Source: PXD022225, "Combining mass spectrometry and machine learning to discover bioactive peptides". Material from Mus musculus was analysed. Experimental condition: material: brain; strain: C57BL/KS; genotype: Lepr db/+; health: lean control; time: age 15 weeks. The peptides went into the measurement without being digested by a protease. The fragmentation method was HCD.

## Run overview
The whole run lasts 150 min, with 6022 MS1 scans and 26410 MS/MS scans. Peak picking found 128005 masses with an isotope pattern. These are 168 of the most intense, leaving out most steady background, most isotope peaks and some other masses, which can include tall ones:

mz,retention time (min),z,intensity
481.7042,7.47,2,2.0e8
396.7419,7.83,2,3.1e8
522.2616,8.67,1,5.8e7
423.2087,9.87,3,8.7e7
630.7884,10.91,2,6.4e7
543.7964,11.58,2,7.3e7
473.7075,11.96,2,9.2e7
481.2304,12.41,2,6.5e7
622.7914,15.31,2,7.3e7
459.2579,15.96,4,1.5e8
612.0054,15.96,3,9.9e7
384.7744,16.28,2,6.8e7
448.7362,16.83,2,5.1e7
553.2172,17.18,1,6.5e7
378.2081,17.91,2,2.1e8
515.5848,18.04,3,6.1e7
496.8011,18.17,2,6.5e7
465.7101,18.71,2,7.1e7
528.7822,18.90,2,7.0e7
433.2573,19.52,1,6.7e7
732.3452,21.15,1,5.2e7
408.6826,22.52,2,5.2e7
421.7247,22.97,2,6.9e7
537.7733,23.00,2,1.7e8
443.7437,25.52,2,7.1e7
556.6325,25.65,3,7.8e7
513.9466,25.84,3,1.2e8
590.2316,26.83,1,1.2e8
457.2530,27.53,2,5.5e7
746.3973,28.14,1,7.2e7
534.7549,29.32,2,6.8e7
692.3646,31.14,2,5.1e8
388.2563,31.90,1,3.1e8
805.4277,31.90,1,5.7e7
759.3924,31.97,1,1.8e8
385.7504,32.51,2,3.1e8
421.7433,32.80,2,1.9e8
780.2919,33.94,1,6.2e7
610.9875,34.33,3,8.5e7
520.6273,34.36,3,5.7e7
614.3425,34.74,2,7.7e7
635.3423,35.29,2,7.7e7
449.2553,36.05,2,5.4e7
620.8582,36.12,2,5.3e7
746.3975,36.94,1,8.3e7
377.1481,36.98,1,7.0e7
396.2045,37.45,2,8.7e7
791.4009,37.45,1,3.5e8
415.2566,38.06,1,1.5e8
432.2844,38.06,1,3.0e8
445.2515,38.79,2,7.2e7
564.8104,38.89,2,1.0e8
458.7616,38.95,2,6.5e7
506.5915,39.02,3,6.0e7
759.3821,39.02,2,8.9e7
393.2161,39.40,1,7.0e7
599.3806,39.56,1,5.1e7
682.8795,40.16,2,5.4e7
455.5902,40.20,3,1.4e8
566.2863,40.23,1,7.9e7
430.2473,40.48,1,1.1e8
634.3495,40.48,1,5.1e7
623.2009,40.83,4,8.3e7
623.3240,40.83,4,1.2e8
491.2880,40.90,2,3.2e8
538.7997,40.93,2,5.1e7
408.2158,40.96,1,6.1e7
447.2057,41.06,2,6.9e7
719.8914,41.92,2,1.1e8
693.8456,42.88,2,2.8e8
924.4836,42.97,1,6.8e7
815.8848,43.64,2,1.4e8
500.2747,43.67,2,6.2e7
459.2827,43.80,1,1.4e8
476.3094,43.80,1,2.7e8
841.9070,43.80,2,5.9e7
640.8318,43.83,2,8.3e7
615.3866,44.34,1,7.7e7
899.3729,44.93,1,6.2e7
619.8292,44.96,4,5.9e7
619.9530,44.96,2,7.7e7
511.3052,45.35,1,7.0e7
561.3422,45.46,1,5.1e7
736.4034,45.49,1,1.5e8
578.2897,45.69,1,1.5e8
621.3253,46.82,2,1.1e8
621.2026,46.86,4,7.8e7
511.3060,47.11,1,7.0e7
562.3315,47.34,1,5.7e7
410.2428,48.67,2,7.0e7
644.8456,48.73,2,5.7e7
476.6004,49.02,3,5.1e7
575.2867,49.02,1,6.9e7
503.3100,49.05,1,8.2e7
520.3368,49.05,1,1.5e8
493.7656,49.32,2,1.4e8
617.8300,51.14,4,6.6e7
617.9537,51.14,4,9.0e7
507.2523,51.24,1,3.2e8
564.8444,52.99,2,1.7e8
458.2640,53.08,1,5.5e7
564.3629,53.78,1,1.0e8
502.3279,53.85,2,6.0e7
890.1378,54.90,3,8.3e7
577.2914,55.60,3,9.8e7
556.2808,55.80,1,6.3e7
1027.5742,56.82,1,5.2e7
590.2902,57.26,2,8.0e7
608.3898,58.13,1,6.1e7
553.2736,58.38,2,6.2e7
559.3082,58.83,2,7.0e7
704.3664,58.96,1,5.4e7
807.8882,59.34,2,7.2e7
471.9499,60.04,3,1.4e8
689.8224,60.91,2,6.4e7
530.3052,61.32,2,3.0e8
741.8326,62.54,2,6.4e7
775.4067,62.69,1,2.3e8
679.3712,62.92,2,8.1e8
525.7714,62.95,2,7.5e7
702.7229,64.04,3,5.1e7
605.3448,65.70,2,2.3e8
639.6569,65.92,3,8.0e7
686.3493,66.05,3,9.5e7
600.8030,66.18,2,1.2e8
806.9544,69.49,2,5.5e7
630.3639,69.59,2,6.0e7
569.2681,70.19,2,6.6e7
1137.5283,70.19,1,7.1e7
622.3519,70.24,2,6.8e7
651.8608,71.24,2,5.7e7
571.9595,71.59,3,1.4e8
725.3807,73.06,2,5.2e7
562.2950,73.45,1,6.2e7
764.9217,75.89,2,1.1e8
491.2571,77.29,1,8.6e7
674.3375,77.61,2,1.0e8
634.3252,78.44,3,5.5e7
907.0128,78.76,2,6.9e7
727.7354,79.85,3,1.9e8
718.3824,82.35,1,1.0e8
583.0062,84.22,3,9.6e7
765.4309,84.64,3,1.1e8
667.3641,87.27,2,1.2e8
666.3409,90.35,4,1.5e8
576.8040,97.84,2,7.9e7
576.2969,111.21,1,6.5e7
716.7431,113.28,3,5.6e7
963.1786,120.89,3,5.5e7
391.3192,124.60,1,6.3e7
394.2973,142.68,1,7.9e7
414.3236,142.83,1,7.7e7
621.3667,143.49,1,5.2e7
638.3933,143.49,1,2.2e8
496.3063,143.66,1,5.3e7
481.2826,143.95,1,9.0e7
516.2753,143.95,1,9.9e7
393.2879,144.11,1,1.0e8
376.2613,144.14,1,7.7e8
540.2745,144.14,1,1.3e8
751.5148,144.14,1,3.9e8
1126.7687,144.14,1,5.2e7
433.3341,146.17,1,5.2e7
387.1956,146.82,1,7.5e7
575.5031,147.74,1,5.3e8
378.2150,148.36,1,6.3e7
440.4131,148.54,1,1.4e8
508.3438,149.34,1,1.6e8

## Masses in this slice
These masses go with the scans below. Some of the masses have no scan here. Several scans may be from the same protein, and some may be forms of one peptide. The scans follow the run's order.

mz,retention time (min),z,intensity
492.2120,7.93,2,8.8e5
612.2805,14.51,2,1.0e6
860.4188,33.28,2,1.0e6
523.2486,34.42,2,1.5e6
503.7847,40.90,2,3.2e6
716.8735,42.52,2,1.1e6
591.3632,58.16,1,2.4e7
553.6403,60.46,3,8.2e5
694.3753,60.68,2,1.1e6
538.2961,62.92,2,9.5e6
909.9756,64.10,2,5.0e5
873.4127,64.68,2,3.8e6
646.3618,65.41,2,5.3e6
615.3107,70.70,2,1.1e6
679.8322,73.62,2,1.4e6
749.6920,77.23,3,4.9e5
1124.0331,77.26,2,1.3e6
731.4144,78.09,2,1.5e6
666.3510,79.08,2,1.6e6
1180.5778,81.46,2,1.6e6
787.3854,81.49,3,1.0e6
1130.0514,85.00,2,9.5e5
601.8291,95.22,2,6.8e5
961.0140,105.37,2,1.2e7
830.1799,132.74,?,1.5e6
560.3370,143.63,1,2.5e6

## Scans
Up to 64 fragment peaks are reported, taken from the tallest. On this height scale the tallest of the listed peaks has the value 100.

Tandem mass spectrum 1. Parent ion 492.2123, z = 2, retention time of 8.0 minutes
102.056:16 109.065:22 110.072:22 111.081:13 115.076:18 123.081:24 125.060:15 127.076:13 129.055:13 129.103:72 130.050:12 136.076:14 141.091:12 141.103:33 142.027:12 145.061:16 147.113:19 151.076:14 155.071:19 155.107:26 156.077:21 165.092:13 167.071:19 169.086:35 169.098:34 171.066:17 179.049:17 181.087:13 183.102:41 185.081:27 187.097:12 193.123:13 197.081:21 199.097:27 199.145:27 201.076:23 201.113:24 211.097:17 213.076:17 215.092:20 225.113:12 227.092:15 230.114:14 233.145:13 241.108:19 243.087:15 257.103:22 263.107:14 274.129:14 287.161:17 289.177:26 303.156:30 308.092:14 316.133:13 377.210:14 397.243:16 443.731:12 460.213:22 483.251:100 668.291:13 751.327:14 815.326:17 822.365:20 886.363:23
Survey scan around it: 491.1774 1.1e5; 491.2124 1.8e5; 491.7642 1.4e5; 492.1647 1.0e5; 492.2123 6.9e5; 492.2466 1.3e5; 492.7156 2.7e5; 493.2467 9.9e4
Sequence: PAM(ox)YENDK
Match probability: 90%
Other contenders: none
Source protein: Cytochrome b-c1 complex subunit 8 (Uqcrq, Q9CQ69)
Ion assignments: 129.103 y(1)-H2O+, 169.098 b(2)+, 141.103 a(2)+, 886.363 y(7)+, 460.213 precursor-CH4SO++, 822.365 y(7)-CH4SO+, 147.113 y(1)+, 815.326 y(6)+, 102.056 E immonium, 751.327 y(6)-CH4SO+, 136.076 Y immonium, 668.291 y(5)+, 316.133 b(3)+

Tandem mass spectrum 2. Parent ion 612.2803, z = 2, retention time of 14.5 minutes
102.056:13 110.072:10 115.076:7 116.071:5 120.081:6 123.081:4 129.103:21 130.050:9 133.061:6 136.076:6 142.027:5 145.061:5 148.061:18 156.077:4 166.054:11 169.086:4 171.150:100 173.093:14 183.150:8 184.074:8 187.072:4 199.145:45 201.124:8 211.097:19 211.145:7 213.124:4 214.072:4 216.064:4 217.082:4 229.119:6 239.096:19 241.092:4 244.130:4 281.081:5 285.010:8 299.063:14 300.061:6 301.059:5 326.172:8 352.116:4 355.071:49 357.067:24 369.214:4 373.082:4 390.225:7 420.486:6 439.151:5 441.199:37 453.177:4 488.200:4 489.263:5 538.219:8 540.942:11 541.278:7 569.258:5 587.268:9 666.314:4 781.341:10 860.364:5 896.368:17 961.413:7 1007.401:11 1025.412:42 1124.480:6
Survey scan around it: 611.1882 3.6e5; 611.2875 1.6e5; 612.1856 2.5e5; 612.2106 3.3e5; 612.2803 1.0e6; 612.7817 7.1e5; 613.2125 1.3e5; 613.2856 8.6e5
Sequence: VVEDDKVGTDM(ox)
Match probability: 99%
Other contenders: none
Source protein: Elongation factor 1-beta (Eef1b, O70251)
Ion assignments: 171.150 a(2)+, 199.145 b(2)+, 1025.412 y(9)+, 896.368 y(8)+, 102.056 E immonium, 1007.401 y(9)-H2O+, 166.054 y(1)+, 781.341 y(7)+, 538.219 y(5)+, 961.413 y(9)-CH4SO+, 1124.480 y(10)+, 281.081 y(2)+, 439.151 y(4)+, 488.200 int(EDDK), 217.082 y(2)-CH4SO+, 666.314 y(6)+

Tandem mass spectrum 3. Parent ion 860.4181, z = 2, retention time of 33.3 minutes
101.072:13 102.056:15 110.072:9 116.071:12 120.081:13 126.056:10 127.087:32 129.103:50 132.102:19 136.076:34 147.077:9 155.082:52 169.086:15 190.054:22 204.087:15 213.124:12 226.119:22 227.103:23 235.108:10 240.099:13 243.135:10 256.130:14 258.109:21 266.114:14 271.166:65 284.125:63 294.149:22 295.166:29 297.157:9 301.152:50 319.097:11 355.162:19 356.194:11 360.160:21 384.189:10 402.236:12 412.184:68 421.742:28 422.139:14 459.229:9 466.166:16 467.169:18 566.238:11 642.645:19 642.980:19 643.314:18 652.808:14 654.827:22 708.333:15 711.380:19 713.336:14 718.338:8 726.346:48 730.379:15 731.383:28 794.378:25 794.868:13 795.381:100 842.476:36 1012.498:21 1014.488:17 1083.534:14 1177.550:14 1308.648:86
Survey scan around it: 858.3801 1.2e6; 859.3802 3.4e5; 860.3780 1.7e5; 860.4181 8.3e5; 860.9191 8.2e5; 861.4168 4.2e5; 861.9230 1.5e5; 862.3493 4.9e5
Sequence: GPEQPQAGSSASKEAYI
Match probability: 90%
Other contenders: none
Source protein: Sodium- and chloride-dependent GABA transporter 1 (Slc6a1, P31648)
Ion assignments: 1308.648 y(13)+, 412.184 b(4)+, 284.125 b(3)+, 155.082 b(2)+, 136.076 Y immonium, 127.087 a(2)+, 295.166 y(2)+, 654.827 y(13)++, 1012.498 y(10)+, 355.162 int(PEQ), 132.102 y(1)+, 102.056 E immonium, 708.333 b(7)+, 266.114 b(3)-H2O+, 1083.534 y(11)+, 713.336 b(15)++, 256.130 a(3)+, 101.072 Q immonium, 794.868 b(16)++, 384.189 a(4)+, 297.157 int(PQA)

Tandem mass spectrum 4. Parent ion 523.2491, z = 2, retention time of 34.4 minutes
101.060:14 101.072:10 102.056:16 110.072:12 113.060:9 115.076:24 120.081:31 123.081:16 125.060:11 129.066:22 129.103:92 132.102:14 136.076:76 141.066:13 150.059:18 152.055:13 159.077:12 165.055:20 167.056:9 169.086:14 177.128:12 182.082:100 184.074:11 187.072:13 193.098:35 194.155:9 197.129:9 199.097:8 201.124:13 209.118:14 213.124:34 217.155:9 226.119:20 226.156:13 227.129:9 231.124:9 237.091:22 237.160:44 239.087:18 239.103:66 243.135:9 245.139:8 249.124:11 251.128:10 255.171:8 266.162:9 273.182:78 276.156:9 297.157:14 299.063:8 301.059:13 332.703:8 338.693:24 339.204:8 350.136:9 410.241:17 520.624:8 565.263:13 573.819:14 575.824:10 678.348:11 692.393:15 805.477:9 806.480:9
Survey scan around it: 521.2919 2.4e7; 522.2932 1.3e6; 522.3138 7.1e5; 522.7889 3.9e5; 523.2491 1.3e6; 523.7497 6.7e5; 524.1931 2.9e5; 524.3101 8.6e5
Sequence: ADKSYIEGY
Match probability: 99%
Other contenders: none
Source protein: Elongation factor 1-beta (Eef1b, O70251)
Ion assignments: 182.082 y(1)+, 136.076 Y immonium, 239.103 y(2)+, 102.056 E immonium, 297.157 b(3)-H2O+, 565.263 b(5)+, 187.072 b(2)+, 159.077 a(2)+, 678.348 b(6)+, 350.136 y(3)-H2O+

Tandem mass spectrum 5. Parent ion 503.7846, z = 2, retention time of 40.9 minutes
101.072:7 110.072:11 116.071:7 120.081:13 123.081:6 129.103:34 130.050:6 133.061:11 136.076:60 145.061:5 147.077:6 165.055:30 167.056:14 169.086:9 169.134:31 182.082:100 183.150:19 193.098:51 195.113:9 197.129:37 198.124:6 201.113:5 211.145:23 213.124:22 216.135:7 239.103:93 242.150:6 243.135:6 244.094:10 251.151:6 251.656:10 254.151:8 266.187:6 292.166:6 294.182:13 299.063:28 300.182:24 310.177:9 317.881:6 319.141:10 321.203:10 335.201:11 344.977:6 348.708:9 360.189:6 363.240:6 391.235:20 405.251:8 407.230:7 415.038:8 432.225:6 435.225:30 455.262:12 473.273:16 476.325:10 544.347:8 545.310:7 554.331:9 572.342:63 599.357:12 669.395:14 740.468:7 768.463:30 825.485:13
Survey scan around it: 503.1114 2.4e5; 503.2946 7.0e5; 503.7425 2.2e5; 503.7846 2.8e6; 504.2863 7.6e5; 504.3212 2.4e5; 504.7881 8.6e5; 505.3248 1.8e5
Sequence: GSSKLVPVGY
Match probability: 99%
Other contenders: none
Source protein: Elongation factor 1-beta (Eef1b, O70251)
Ion assignments: 182.082 y(1)+, 239.103 y(2)+, 572.342 b(6)+, 136.076 Y immonium, 197.129 int(VP), 169.134 int(VP-CO), 435.225 y(4)+, 768.463 b(8)+, 473.273 b(5)+, 669.395 b(7)+, 825.485 b(9)+, 455.262 b(5)-H2O+, 335.201 b(7)++, 554.331 b(6)-H2O+, 254.151 int(PVG), 544.347 a(6)+, 216.135 int(SK), 740.468 a(8)+, 360.189 b(4)+, 198.124 int(SK-H2O), 145.061 b(2)+

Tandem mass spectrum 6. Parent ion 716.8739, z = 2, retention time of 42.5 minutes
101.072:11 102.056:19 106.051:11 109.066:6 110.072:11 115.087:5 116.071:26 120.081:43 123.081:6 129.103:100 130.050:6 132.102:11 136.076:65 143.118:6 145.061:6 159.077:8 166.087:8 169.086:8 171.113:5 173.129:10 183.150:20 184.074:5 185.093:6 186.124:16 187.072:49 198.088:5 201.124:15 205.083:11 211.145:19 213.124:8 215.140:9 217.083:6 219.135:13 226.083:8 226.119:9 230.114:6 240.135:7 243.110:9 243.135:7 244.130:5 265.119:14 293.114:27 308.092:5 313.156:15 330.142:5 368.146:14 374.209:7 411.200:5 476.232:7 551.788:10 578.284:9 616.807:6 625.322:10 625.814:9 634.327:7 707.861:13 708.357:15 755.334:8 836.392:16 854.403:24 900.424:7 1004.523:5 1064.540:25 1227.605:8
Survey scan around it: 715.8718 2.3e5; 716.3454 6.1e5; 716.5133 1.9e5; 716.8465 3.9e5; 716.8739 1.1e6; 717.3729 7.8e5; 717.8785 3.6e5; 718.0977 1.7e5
Sequence: QNSVKQYSGKFF
Match probability: 90%
Other contenders: none
Source protein: Heterogeneous nuclear ribonucleoprotein K (Hnrnpk, P61979)
Ion assignments: 136.076 Y immonium, 120.081 F immonium, 708.357 precursor-NH3++, 313.156 y(2)+, 707.861 precursor-H2O++, 101.072 a(1)+, 625.322 b(11)-H2O++, 551.788 b(10)-H2O++, 243.110 b(2)+, 625.814 b(11)-NH3++, 226.083 b(2)-NH3+, 166.087 y(1)+, 634.327 b(11)++, 411.200 b(4)-H2O+, 330.142 b(3)+, 1004.523 y(8)+

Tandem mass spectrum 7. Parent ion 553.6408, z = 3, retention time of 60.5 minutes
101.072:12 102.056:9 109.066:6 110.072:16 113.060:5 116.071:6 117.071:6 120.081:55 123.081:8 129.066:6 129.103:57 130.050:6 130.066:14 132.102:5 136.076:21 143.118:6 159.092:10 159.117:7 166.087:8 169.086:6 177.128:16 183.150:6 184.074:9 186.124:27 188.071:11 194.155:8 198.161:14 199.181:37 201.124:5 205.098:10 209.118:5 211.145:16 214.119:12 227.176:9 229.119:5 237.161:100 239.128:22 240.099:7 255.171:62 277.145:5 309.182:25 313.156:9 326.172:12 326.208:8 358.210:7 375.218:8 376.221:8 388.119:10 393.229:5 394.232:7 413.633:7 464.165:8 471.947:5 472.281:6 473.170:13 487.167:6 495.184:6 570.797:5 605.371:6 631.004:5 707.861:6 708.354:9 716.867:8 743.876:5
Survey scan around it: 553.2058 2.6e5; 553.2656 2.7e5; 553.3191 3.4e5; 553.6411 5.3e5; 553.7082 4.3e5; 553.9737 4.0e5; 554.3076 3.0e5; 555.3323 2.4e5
Sequence: no reliable match

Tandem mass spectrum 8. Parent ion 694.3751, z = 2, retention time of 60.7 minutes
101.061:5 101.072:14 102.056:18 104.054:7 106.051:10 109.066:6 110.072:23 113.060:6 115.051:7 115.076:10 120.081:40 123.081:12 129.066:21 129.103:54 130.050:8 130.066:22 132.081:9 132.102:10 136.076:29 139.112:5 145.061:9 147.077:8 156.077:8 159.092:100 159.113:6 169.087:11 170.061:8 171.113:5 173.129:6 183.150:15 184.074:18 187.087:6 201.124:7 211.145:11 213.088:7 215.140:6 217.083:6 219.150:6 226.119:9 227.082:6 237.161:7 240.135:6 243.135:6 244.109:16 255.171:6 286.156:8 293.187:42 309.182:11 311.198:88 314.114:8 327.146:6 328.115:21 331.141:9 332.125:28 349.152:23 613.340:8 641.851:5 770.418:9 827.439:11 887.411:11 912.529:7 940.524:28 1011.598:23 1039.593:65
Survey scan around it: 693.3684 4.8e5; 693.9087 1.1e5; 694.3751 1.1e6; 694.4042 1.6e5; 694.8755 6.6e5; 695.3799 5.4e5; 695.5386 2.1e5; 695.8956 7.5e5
Sequence: VRSIQADGLVWGS
Match probability: 99%
Other contenders: none
Source protein: Elongation factor 1-beta (Eef1b, O70251)
Ion assignments: 159.092 W immonium, 1039.593 b(10)+, 940.524 b(9)+, 349.152 y(3)+, 1011.598 a(10)+, 101.072 Q immonium, 827.439 b(8)+, 106.051 y(1)+, 331.141 y(3)-H2O+, 770.418 b(7)+, 145.061 y(2)-H2O+, 613.340 b(11)++, 912.529 a(9)+, 641.851 b(12)++

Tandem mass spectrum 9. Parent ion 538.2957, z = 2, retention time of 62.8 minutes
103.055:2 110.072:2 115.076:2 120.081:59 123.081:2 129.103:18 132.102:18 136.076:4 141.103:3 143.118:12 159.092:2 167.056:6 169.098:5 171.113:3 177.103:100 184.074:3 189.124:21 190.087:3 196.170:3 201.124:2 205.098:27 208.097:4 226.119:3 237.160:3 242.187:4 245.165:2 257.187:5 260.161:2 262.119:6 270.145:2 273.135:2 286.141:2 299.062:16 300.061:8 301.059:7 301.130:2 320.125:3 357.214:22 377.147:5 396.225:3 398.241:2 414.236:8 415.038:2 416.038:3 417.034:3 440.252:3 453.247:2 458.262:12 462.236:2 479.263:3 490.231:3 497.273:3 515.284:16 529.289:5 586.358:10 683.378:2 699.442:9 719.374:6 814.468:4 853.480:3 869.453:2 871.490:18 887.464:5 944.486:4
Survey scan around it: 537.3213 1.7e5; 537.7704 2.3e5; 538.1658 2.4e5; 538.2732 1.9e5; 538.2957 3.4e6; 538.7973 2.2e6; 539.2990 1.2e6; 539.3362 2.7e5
Sequence: GFGDLKTPAGL
Match probability: 99%
Other contenders: none
Source protein: Elongation factor 1-beta (Eef1b, O70251)
Ion assignments: 177.103 a(2)+, 120.081 F immonium, 205.098 b(2)+, 357.214 y(4)+, 189.124 y(2)+, 871.490 y(9)+, 132.102 y(1)+, 458.262 y(5)+, 586.358 y(6)+, 699.442 y(7)+, 414.236 int(GDLK), 719.374 b(7)+, 262.119 b(3)+, 169.098 int(PA), 529.289 precursor-H2O++, 887.464 b(9)+, 377.147 b(4)+, 814.468 y(8)+, 242.187 int(LK), 944.486 b(10)+, 171.113 y(2)-H2O+, 320.125 int(FGD), 490.231 b(5)+, 440.252 y(5)-H2O+, 141.103 int(PA-CO), 226.119 int(PAG), 853.480 y(9)-H2O+, 462.236 a(5)+, 270.145 int(TPA), 260.161 y(3)+, 286.141 int(GDL), 398.241 int(KTPA), 869.453 b(9)-H2O+

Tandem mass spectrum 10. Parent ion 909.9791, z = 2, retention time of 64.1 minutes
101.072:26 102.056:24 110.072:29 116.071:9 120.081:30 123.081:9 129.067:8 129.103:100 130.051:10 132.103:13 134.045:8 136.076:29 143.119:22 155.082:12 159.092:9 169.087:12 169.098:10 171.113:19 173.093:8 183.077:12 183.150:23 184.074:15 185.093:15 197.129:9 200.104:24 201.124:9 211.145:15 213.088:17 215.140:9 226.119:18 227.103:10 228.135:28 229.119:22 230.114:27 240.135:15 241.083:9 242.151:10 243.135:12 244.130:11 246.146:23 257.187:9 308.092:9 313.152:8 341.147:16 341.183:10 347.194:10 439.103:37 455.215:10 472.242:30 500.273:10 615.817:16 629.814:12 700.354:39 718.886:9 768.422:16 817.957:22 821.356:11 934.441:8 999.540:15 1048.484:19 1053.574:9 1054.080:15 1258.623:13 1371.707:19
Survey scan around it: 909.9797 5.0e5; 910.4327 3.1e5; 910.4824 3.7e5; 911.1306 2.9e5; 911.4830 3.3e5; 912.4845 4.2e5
Sequence: AGGRGSYGDLGGPIITTQV
Match probability: 90%
Other contenders: none
Source protein: Heterogeneous nuclear ribonucleoprotein K (Hnrnpk, P61979)
Ion assignments: 136.076 Y immonium, 228.135 y(2)-H2O+, 101.072 a(2)+, 246.146 y(2)+, 229.119 y(2)-NH3+, 1048.484 b(12)+, 1371.707 b(15)+, 1258.623 b(14)+, 629.814 b(14)++, 821.356 b(9)+, 347.194 y(3)+, 934.441 b(10)+, 129.067 b(2)+

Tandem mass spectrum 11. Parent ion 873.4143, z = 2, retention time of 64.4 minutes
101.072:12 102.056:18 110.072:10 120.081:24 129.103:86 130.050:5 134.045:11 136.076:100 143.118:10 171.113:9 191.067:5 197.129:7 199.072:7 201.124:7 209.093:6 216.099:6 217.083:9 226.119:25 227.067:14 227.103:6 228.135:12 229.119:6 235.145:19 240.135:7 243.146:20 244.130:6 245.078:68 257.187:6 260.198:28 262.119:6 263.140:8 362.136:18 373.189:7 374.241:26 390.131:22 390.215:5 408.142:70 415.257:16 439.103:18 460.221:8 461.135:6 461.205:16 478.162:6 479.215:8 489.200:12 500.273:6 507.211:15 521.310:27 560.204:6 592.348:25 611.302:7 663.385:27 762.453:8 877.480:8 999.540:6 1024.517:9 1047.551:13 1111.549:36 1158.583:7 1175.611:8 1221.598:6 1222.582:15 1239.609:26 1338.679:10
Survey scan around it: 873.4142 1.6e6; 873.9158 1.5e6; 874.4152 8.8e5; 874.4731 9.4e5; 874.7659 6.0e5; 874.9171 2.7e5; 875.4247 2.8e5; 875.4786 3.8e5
Sequence: EDYVQSM(ox)DVAAFNKI
Match probability: 99%
Other contenders: none
Source protein: Elongation factor 1-beta (Eef1b, O70251)
Ion assignments: 136.076 Y immonium, 408.142 b(3)+, 245.078 b(2)+, 1111.549 y(10)+, 260.198 y(2)+, 663.385 y(6)+, 521.310 y(4)+, 374.241 y(3)+, 1239.609 y(11)+, 592.348 y(5)+, 120.081 F immonium, 390.131 b(3)-H2O+, 243.146 int(NK), 235.145 int(YV-CO), 102.056 a(1)+, 507.211 b(4)+, 1222.582 y(11)-NH3+, 227.067 b(2)-H2O+, 1047.551 y(10)-CH4SO+, 101.072 Q immonium, 489.200 b(4)-H2O+, 228.135 int(VQ), 143.118 int(VA-CO), 1338.679 y(12)+, 171.113 int(VA), 217.083 a(2)+, 1024.517 y(9)+, 877.480 y(8)+, 479.215 a(4)+, 1175.611 y(11)-CH4SO+, 263.140 int(YV), 762.453 y(7)+, 611.302 y(11)-H2O++, 478.162 int(QSM(ox)D), 216.099 int(QS), 262.119 int(FN), 1221.598 y(11)-H2O+, 390.215 int(FNK)

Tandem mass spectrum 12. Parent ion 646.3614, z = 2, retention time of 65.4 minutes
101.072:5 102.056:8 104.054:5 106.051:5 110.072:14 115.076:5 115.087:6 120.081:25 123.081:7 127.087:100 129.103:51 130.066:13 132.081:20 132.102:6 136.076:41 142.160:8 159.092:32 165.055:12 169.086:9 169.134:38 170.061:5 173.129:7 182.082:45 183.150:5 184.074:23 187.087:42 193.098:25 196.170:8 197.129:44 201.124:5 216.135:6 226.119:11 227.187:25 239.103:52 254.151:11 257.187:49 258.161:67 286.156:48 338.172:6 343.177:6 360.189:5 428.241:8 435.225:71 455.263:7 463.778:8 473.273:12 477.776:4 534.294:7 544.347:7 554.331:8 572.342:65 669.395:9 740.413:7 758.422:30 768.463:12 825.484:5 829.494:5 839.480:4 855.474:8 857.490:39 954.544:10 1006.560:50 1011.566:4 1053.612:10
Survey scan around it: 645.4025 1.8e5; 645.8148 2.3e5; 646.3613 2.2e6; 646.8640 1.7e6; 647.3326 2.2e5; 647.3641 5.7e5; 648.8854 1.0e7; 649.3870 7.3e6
Compared with scan 5, the neutral mass is about 285.15 Da heavier. The peaks in common include that scan's y(1)+, y(2)+ and y(4)+. Moved by the same mass, divided by the ion's charge: that scan's b(5)+ to 758.422 (b(7)+ here), b(6)+ to 857.490 (b(8)+ here), b(7)+ to 954.544 (b(9)+ here), b(7)++ to 477.776 (b(9)++ here), b(8)+ to 1053.612 (b(10)+ here).
Sequence: VWGSSKLVPVGY
Match probability: 99%
Other contenders: none
Source protein: Elongation factor 1-beta (Eef1b, O70251)
Ion assignments: 435.225 y(4)+, 258.161 a(2)+, 239.103 y(2)+, 1006.560 y(10)+, 286.156 b(2)+, 182.082 y(1)+, 197.129 int(VP), 136.076 Y immonium, 857.490 b(8)+, 169.134 int(VP-CO), 159.092 W immonium, 758.422 b(7)+, 254.151 int(PVG), 954.544 b(9)+, 1053.612 b(10)+, 534.294 y(5)+, 740.413 b(7)-H2O+, 338.172 y(3)+, 343.177 b(3)+, 216.135 int(SK), 829.494 a(8)+, 360.189 int(GSSK), 477.776 b(9)++, 839.480 b(8)-H2O+

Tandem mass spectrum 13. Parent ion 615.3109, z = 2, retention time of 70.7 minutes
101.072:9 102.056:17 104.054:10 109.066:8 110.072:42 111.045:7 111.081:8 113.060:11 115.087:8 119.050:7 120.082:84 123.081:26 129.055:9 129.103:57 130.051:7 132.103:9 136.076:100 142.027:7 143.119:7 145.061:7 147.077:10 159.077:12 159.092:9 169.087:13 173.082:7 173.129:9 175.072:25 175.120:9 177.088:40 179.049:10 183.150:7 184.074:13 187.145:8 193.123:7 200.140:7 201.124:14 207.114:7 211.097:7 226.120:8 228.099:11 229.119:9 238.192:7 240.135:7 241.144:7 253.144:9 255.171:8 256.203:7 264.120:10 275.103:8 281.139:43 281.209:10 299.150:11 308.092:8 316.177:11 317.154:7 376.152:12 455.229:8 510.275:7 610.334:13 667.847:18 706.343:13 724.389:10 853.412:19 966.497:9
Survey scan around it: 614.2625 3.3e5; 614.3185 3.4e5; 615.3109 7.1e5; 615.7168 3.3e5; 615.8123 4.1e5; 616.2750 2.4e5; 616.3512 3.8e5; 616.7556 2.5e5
Sequence: KETAFEFLSSA
Match probability: 90%
Other contenders: none
Source protein: Malate dehydrogenase, cytoplasmic (Mdh1, P14152)
Ion assignments: 120.082 F immonium, 177.088 y(2)+, 853.412 b(7)+, 102.056 E immonium, 706.343 b(6)+, 159.077 y(2)-H2O+, 264.120 y(3)+, 966.497 b(8)+, 240.135 b(2)-H2O+

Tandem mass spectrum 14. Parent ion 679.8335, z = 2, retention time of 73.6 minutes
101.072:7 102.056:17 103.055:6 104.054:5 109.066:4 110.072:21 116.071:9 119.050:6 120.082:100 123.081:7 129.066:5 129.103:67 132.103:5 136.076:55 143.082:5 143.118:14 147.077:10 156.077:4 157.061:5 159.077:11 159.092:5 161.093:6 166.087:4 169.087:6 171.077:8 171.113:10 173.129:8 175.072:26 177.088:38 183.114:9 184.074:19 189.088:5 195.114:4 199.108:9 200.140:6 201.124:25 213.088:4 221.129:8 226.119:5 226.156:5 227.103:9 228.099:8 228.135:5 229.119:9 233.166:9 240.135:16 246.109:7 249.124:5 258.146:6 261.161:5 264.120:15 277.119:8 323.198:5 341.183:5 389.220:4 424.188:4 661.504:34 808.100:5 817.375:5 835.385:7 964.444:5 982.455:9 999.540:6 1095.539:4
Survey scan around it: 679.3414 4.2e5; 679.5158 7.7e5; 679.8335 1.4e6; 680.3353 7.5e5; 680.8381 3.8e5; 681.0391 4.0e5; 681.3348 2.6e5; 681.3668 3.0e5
Against scan 13, the neutral mass is about 129.05 Da heavier. Recurring here: that scan's y(2)+ and y(3)+. Shifted by that mass: scan 13's b(6)+ to 835.385 (b(7)+ here), b(7)+ to 982.455 (b(8)+ here), b(8)+ to 1095.539 (b(9)+ here).
Sequence: EKETAFEFLSSA
Match probability: 90%
Other contenders: none
Source protein: Malate dehydrogenase, cytoplasmic (Mdh1, P14152)
Ion assignments: 120.082 F immonium, 177.088 y(2)+, 102.056 a(1)+, 240.135 b(2)-H2O+, 264.120 y(3)+, 159.077 y(2)-H2O+, 982.455 b(8)+, 835.385 b(7)+, 246.109 y(3)-H2O+, 258.146 b(2)+, 964.444 b(8)-H2O+, 817.375 b(7)-H2O+, 1095.539 b(9)+, 424.188 int(FEF)

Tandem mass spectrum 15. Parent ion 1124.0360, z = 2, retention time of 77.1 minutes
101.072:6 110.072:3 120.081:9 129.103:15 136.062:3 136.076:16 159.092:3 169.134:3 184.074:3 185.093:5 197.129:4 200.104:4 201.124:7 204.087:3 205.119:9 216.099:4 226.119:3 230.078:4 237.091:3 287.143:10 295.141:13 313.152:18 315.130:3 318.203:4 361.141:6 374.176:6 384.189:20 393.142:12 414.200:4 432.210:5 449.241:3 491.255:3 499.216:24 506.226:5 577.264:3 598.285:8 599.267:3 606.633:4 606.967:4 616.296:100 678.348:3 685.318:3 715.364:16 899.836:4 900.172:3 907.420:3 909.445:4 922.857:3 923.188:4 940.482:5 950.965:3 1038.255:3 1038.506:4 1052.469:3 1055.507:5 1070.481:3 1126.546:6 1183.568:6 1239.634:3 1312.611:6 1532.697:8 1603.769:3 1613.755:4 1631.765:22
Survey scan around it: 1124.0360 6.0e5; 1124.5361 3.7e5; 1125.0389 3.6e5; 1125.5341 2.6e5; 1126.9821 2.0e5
Sequence: NDYLADKSYIEGYVPSQADV
Match probability: 99%
Other contenders: none
Source protein: Elongation factor 1-beta (Eef1b, O70251)
Ion assignments: 616.296 y(6)+, 499.216 int(PSQAD), 1631.765 b(14)+, 384.189 int(PSQA), 313.152 int(PSQ), 136.076 Y immonium, 715.364 y(7)+, 295.141 int(PSQ-H2O), 393.142 b(3)+, 1532.697 b(13)+, 598.285 y(6)-H2O+, 1183.568 b(10)+, 101.072 Q immonium, 1312.611 b(11)+, 185.093 int(PS), 506.226 b(4)+, 432.210 y(4)+, 230.078 b(2)+, 197.129 int(VP), 414.200 y(4)-H2O+, 1613.755 b(14)-H2O+, 216.099 int(SQ), 200.104 int(QA), 1052.469 b(9)-H2O+, 907.420 b(8)+, 315.130 int(QAD), 1603.769 a(14)+, 1070.481 b(9)+, 685.318 b(12)++, 599.267 y(6)-NH3+, 577.264 b(5)+, 169.134 int(VP-CO)

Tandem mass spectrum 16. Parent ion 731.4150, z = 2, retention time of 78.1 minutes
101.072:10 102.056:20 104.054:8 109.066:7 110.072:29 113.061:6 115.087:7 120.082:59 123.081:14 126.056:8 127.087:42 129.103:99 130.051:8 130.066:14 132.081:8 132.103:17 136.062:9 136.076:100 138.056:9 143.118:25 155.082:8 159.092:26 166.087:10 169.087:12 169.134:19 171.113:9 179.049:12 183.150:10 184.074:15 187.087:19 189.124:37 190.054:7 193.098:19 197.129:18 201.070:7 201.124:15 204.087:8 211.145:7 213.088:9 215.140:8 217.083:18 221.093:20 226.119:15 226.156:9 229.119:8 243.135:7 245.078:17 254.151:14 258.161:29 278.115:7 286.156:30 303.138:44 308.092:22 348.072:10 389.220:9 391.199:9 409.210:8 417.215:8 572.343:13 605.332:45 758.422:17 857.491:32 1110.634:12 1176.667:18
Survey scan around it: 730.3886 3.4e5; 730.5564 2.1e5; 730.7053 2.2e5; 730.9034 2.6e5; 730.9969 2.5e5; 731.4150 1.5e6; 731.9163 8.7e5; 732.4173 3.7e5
Compared with scan 12, the neutral mass is about 170.11 Da heavier. Shared peaks include scan 12's b(2)+, b(7)+ and b(8)+. Shifted by that mass: that scan's y(2)+ to 409.210 (y(4)+ here), y(4)+ to 605.332 (y(6)+ here), y(10)+ to 1176.667 (y(12)+ here).
Sequence: VWGSSKLVPVGYGI
Match probability: 99%
Other contenders: none
Source protein: Elongation factor 1-beta (Eef1b, O70251)
Ion assignments: 136.076 Y immonium, 605.332 y(6)+, 189.124 y(2)+, 857.491 b(8)+, 286.156 b(2)+, 258.161 a(2)+, 159.092 W immonium, 1176.667 y(12)+, 758.422 b(7)+, 132.103 y(1)+, 254.151 int(PVG), 1110.634 b(11)+, 171.113 y(2)-H2O+, 391.199 y(4)-H2O+, 417.215 int(PVGY), 409.210 y(4)+, 278.115 int(GYG)

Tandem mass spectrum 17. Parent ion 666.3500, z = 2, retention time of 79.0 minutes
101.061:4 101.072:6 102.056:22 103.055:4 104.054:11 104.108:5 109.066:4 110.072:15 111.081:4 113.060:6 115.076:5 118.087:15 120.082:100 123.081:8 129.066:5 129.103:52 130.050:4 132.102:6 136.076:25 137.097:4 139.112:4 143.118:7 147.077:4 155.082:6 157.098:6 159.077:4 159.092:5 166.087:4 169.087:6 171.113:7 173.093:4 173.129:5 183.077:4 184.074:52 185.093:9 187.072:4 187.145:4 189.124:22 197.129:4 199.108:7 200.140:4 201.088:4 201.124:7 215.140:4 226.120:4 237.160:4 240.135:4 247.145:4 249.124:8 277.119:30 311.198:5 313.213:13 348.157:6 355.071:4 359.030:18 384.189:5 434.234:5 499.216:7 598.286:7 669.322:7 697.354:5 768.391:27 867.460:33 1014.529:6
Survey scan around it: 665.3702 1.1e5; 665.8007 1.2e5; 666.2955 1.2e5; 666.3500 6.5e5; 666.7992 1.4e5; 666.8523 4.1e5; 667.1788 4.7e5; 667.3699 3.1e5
Sequence: VPSQADVAVFEAV
Match probability: 99%
Other contenders: none
Source protein: Elongation factor 1-beta (Eef1b, O70251)
Ion assignments: 120.082 F immonium, 867.460 b(9)+, 768.391 b(8)+, 102.056 E immonium, 189.124 y(2)+, 118.087 y(1)+, 598.286 b(6)+, 171.113 y(2)-H2O+, 499.216 int(PSQAD), 101.072 Q immonium, 1014.529 b(10)+, 348.157 int(FEA), 697.354 b(7)+, 384.189 int(PSQA), 197.129 b(2)+

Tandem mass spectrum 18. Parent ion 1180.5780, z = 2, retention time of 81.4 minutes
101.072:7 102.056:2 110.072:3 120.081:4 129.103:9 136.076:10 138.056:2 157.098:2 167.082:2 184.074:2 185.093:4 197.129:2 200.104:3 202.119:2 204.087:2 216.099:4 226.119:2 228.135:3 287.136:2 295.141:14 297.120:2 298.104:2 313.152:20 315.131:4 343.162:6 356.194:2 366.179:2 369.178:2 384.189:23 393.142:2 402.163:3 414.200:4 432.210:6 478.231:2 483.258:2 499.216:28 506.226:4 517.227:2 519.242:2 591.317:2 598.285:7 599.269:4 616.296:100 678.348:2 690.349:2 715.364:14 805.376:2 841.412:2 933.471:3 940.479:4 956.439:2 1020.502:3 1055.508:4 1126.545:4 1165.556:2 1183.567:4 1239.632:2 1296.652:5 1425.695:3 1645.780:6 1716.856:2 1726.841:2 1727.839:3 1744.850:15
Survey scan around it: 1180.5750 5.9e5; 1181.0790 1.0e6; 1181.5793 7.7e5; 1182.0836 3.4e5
Compared with scan 15, this peptide measures about 113.08 Da heavier. The peaks in common include that scan's y(4)+, y(6)+ and y(7)+. Shifted by that mass: that scan's b(2)+ to 343.162 (b(3)+ here), b(3)+ to 506.226 (b(4)+ here), b(5)+ to 690.349 (b(6)+ here), b(8)+ to 1020.502 (b(9)+ here), b(9)+ to 1183.567 (b(10)+ here).
Sequence: LNDYLADKSYIEGYVPSQADV
Match probability: 99%
Other contenders: none
Source protein: Elongation factor 1-beta (Eef1b, O70251)
Ion assignments: 616.296 y(6)+, 499.216 int(PSQAD), 384.189 int(PSQA), 313.152 int(PSQ), 1744.850 b(15)+, 715.364 y(7)+, 295.141 int(PSQ-H2O), 136.076 Y immonium, 101.072 Q immonium, 598.285 y(6)-H2O+, 1645.780 b(14)+, 432.210 y(4)+, 343.162 b(3)+, 1296.652 b(11)+, 506.226 b(4)+, 315.131 int(QAD), 1055.508 b(19)-H2O++, 216.099 int(SQ), 414.200 y(4)-H2O+, 185.093 int(PS), 599.269 y(6)-NH3+, 1183.567 b(10)+, 200.104 int(QA), 1425.695 b(12)+, 1020.502 b(9)+, 1727.839 b(15)-H2O+ 13C, 228.135 b(2)+, 933.471 b(8)+, 402.163 int(SQAD), 478.231 a(4)+, 519.242 y(5)+, 1165.556 b(10)-H2O+, 287.136 int(SQA), 805.376 b(7)+, 1726.841 b(15)-H2O+, 157.098 int(PS-CO), 167.082 int(PS-H2O), 102.056 E immonium, 197.129 int(VP), 1716.856 a(15)+, 393.142 int(NDY), 690.349 b(6)+

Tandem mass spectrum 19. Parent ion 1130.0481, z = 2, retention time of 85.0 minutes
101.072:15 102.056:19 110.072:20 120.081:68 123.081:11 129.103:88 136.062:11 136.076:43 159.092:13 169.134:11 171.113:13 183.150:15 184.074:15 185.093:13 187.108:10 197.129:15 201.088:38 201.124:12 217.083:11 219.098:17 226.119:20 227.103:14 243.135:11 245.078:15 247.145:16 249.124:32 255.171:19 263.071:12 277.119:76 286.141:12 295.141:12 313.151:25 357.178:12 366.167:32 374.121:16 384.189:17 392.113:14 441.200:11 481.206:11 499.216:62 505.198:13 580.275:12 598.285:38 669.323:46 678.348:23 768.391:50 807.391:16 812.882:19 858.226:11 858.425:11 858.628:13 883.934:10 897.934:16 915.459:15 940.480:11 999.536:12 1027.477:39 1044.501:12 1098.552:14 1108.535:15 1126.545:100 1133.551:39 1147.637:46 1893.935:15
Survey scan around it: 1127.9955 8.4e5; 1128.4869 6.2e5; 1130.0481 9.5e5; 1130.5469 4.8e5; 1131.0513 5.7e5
Sequence: ADKSYIEGYVPSQADVAVFEA
Match probability: 90%
Other contenders: none
Source protein: Elongation factor 1-beta (Eef1b, O70251)
Ion assignments: 1126.545 b(10)+, 120.081 F immonium, 499.216 int(PSQAD), 136.076 Y immonium, 1027.477 b(9)+, 1133.551 y(11)+, 201.088 y(2)-H2O+, 598.285 int(PSQADV), 366.167 y(3)+, 313.151 int(PSQ), 678.348 b(6)+, 102.056 E immonium, 812.882 b(15)++, 219.098 y(2)+, 384.189 b(4)-H2O+, 897.934 b(17)++, 807.391 b(7)+, 101.072 Q immonium, 1893.935 b(18)+, 1108.535 b(10)-H2O+, 1098.552 a(10)+, 357.178 int(ADVA), 295.141 int(PSQ-H2O), 286.141 int(ADV)

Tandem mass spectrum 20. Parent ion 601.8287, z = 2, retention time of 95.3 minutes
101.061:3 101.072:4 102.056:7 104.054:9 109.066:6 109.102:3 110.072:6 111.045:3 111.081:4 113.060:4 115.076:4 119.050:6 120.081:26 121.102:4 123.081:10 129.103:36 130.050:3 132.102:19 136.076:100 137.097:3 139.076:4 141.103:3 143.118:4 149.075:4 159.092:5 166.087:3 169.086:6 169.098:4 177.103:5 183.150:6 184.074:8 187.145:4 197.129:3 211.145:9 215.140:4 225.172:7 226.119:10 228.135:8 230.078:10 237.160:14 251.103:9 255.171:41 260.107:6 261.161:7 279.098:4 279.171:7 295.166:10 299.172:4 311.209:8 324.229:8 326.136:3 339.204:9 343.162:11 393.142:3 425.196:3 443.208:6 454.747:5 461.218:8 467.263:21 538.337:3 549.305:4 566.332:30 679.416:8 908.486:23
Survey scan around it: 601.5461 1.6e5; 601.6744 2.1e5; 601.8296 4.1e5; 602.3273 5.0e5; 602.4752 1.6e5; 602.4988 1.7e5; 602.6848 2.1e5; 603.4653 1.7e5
Sequence: PAGLQVLNDYL
Match probability: 99%
Other contenders: none
Source protein: Elongation factor 1-beta (Eef1b, O70251)
Ion assignments: 136.076 Y immonium, 566.332 b(6)+, 908.486 b(9)+, 467.263 b(5)+, 132.102 y(1)+, 343.162 int(LND), 226.119 b(3)+, 295.166 y(2)+, 339.204 b(4)+, 311.209 a(4)+, 679.416 b(7)+, 549.305 b(6)-NH3+, 169.098 b(2)+, 101.072 Q immonium, 299.172 int(GLQ), 141.103 a(2)+, 538.337 a(6)+, 393.142 int(NDY)

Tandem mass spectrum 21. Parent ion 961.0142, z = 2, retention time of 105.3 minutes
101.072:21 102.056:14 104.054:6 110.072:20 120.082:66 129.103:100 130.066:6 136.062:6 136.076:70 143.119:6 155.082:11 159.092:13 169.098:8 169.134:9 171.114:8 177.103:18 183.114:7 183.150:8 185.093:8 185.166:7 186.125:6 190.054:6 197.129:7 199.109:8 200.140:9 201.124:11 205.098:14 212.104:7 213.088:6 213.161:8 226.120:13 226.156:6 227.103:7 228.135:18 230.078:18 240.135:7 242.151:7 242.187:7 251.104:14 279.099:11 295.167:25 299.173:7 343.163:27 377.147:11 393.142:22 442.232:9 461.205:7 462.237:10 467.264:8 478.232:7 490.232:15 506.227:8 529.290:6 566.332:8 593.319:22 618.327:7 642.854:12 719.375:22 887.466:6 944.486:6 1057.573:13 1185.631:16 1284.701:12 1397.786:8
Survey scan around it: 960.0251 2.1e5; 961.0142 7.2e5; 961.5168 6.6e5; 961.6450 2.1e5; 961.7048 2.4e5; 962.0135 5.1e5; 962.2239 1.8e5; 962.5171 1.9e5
Compared with scan 20, the neutral mass is about 718.37 Da heavier. Recurring here: that scan's y(2)+. Shifted by that mass: that scan's b(2)+ to 887.466 (b(9)+ here), b(3)+ to 944.486 (b(10)+ here), b(4)+ to 1057.573 (b(11)+ here), b(5)+ to 1185.631 (b(12)+ here), b(6)+ to 1284.701 (b(13)+ here).
Sequence: GFGDLKTPAGLQVLNDYL
Match probability: 99%
Other contenders: none
Source protein: Elongation factor 1-beta (Eef1b, O70251)
Ion assignments: 136.076 Y immonium, 120.082 F immonium, 343.163 int(LND), 295.167 y(2)+, 593.319 b(12)++, 393.142 int(NDY), 719.375 b(7)+, 101.072 Q immonium, 177.103 a(2)+, 1185.631 b(12)+, 490.232 b(5)+, 205.098 b(2)+, 226.120 int(PAG), 1057.573 b(11)+, 1284.701 b(13)+, 642.854 b(13)++, 377.147 b(4)+, 462.237 a(5)+, 442.232 int(VLND), 467.264 int(PAGLQ), 506.227 y(4)-H2O+, 566.332 int(PAGLQV), 1397.786 b(14)+, 242.151 int(AGL), 618.327 b(6)+, 299.173 int(GLQ), 529.290 b(11)++, 887.466 b(9)+, 944.486 b(10)+

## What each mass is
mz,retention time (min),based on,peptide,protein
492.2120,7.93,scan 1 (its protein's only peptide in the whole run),PAM(ox)YENDK,Uqcrq (rests on one peptide)
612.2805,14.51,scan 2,VVEDDKVGTDM(ox),Eef1b
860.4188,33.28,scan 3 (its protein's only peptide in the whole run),GPEQPQAGSSASKEAYI,Slc6a1 (rests on one peptide)
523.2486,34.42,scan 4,ADKSYIEGY,Eef1b
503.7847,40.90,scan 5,GSSKLVPVGY,Eef1b
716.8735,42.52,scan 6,QNSVKQYSGKFF,Hnrnpk
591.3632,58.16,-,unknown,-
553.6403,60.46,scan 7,unknown,-
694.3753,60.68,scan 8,VRSIQADGLVWGS,Eef1b
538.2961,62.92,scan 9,GFGDLKTPAGL,Eef1b
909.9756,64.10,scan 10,AGGRGSYGDLGGPIITTQV,Hnrnpk
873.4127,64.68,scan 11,EDYVQSM(ox)DVAAFNKI,Eef1b
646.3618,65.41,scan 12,VWGSSKLVPVGY,Eef1b
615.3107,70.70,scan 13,KETAFEFLSSA,Mdh1
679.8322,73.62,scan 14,EKETAFEFLSSA,Mdh1
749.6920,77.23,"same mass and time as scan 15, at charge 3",NDYLADKSYIEGYVPSQADV,Eef1b
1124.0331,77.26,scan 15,NDYLADKSYIEGYVPSQADV,Eef1b
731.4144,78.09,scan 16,VWGSSKLVPVGYGI,Eef1b
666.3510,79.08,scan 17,VPSQADVAVFEAV,Eef1b
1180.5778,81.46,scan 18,LNDYLADKSYIEGYVPSQADV,Eef1b
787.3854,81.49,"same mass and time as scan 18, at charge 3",LNDYLADKSYIEGYVPSQADV,Eef1b
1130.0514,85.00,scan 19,ADKSYIEGYVPSQADVAVFEA,Eef1b
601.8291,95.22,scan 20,PAGLQVLNDYL,Eef1b
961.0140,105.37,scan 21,GFGDLKTPAGLQVLNDYL,Eef1b
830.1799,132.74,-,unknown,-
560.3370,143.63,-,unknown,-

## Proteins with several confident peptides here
- Scans 2, 4, 5, 8, 9, 11, 12, 15, 16, 17, 18, 19, 20 and 21: 14 peptides of Elongation factor 1-beta (Eef1b, O70251). These scans cover residues 2-41, 162-184, 192-202 and 211-225 of its 225 residues.
- Scans 6 and 10: 2 peptides of Heterogeneous nuclear ribonucleoprotein K (Hnrnpk, P61979). These scans cover residues 374-392 and 452-463 of its 463 residues.
- Scans 13 and 14: 2 peptides of Malate dehydrogenase, cytoplasmic (Mdh1, P14152). These scans cover residues 323-334 of its 334 residues.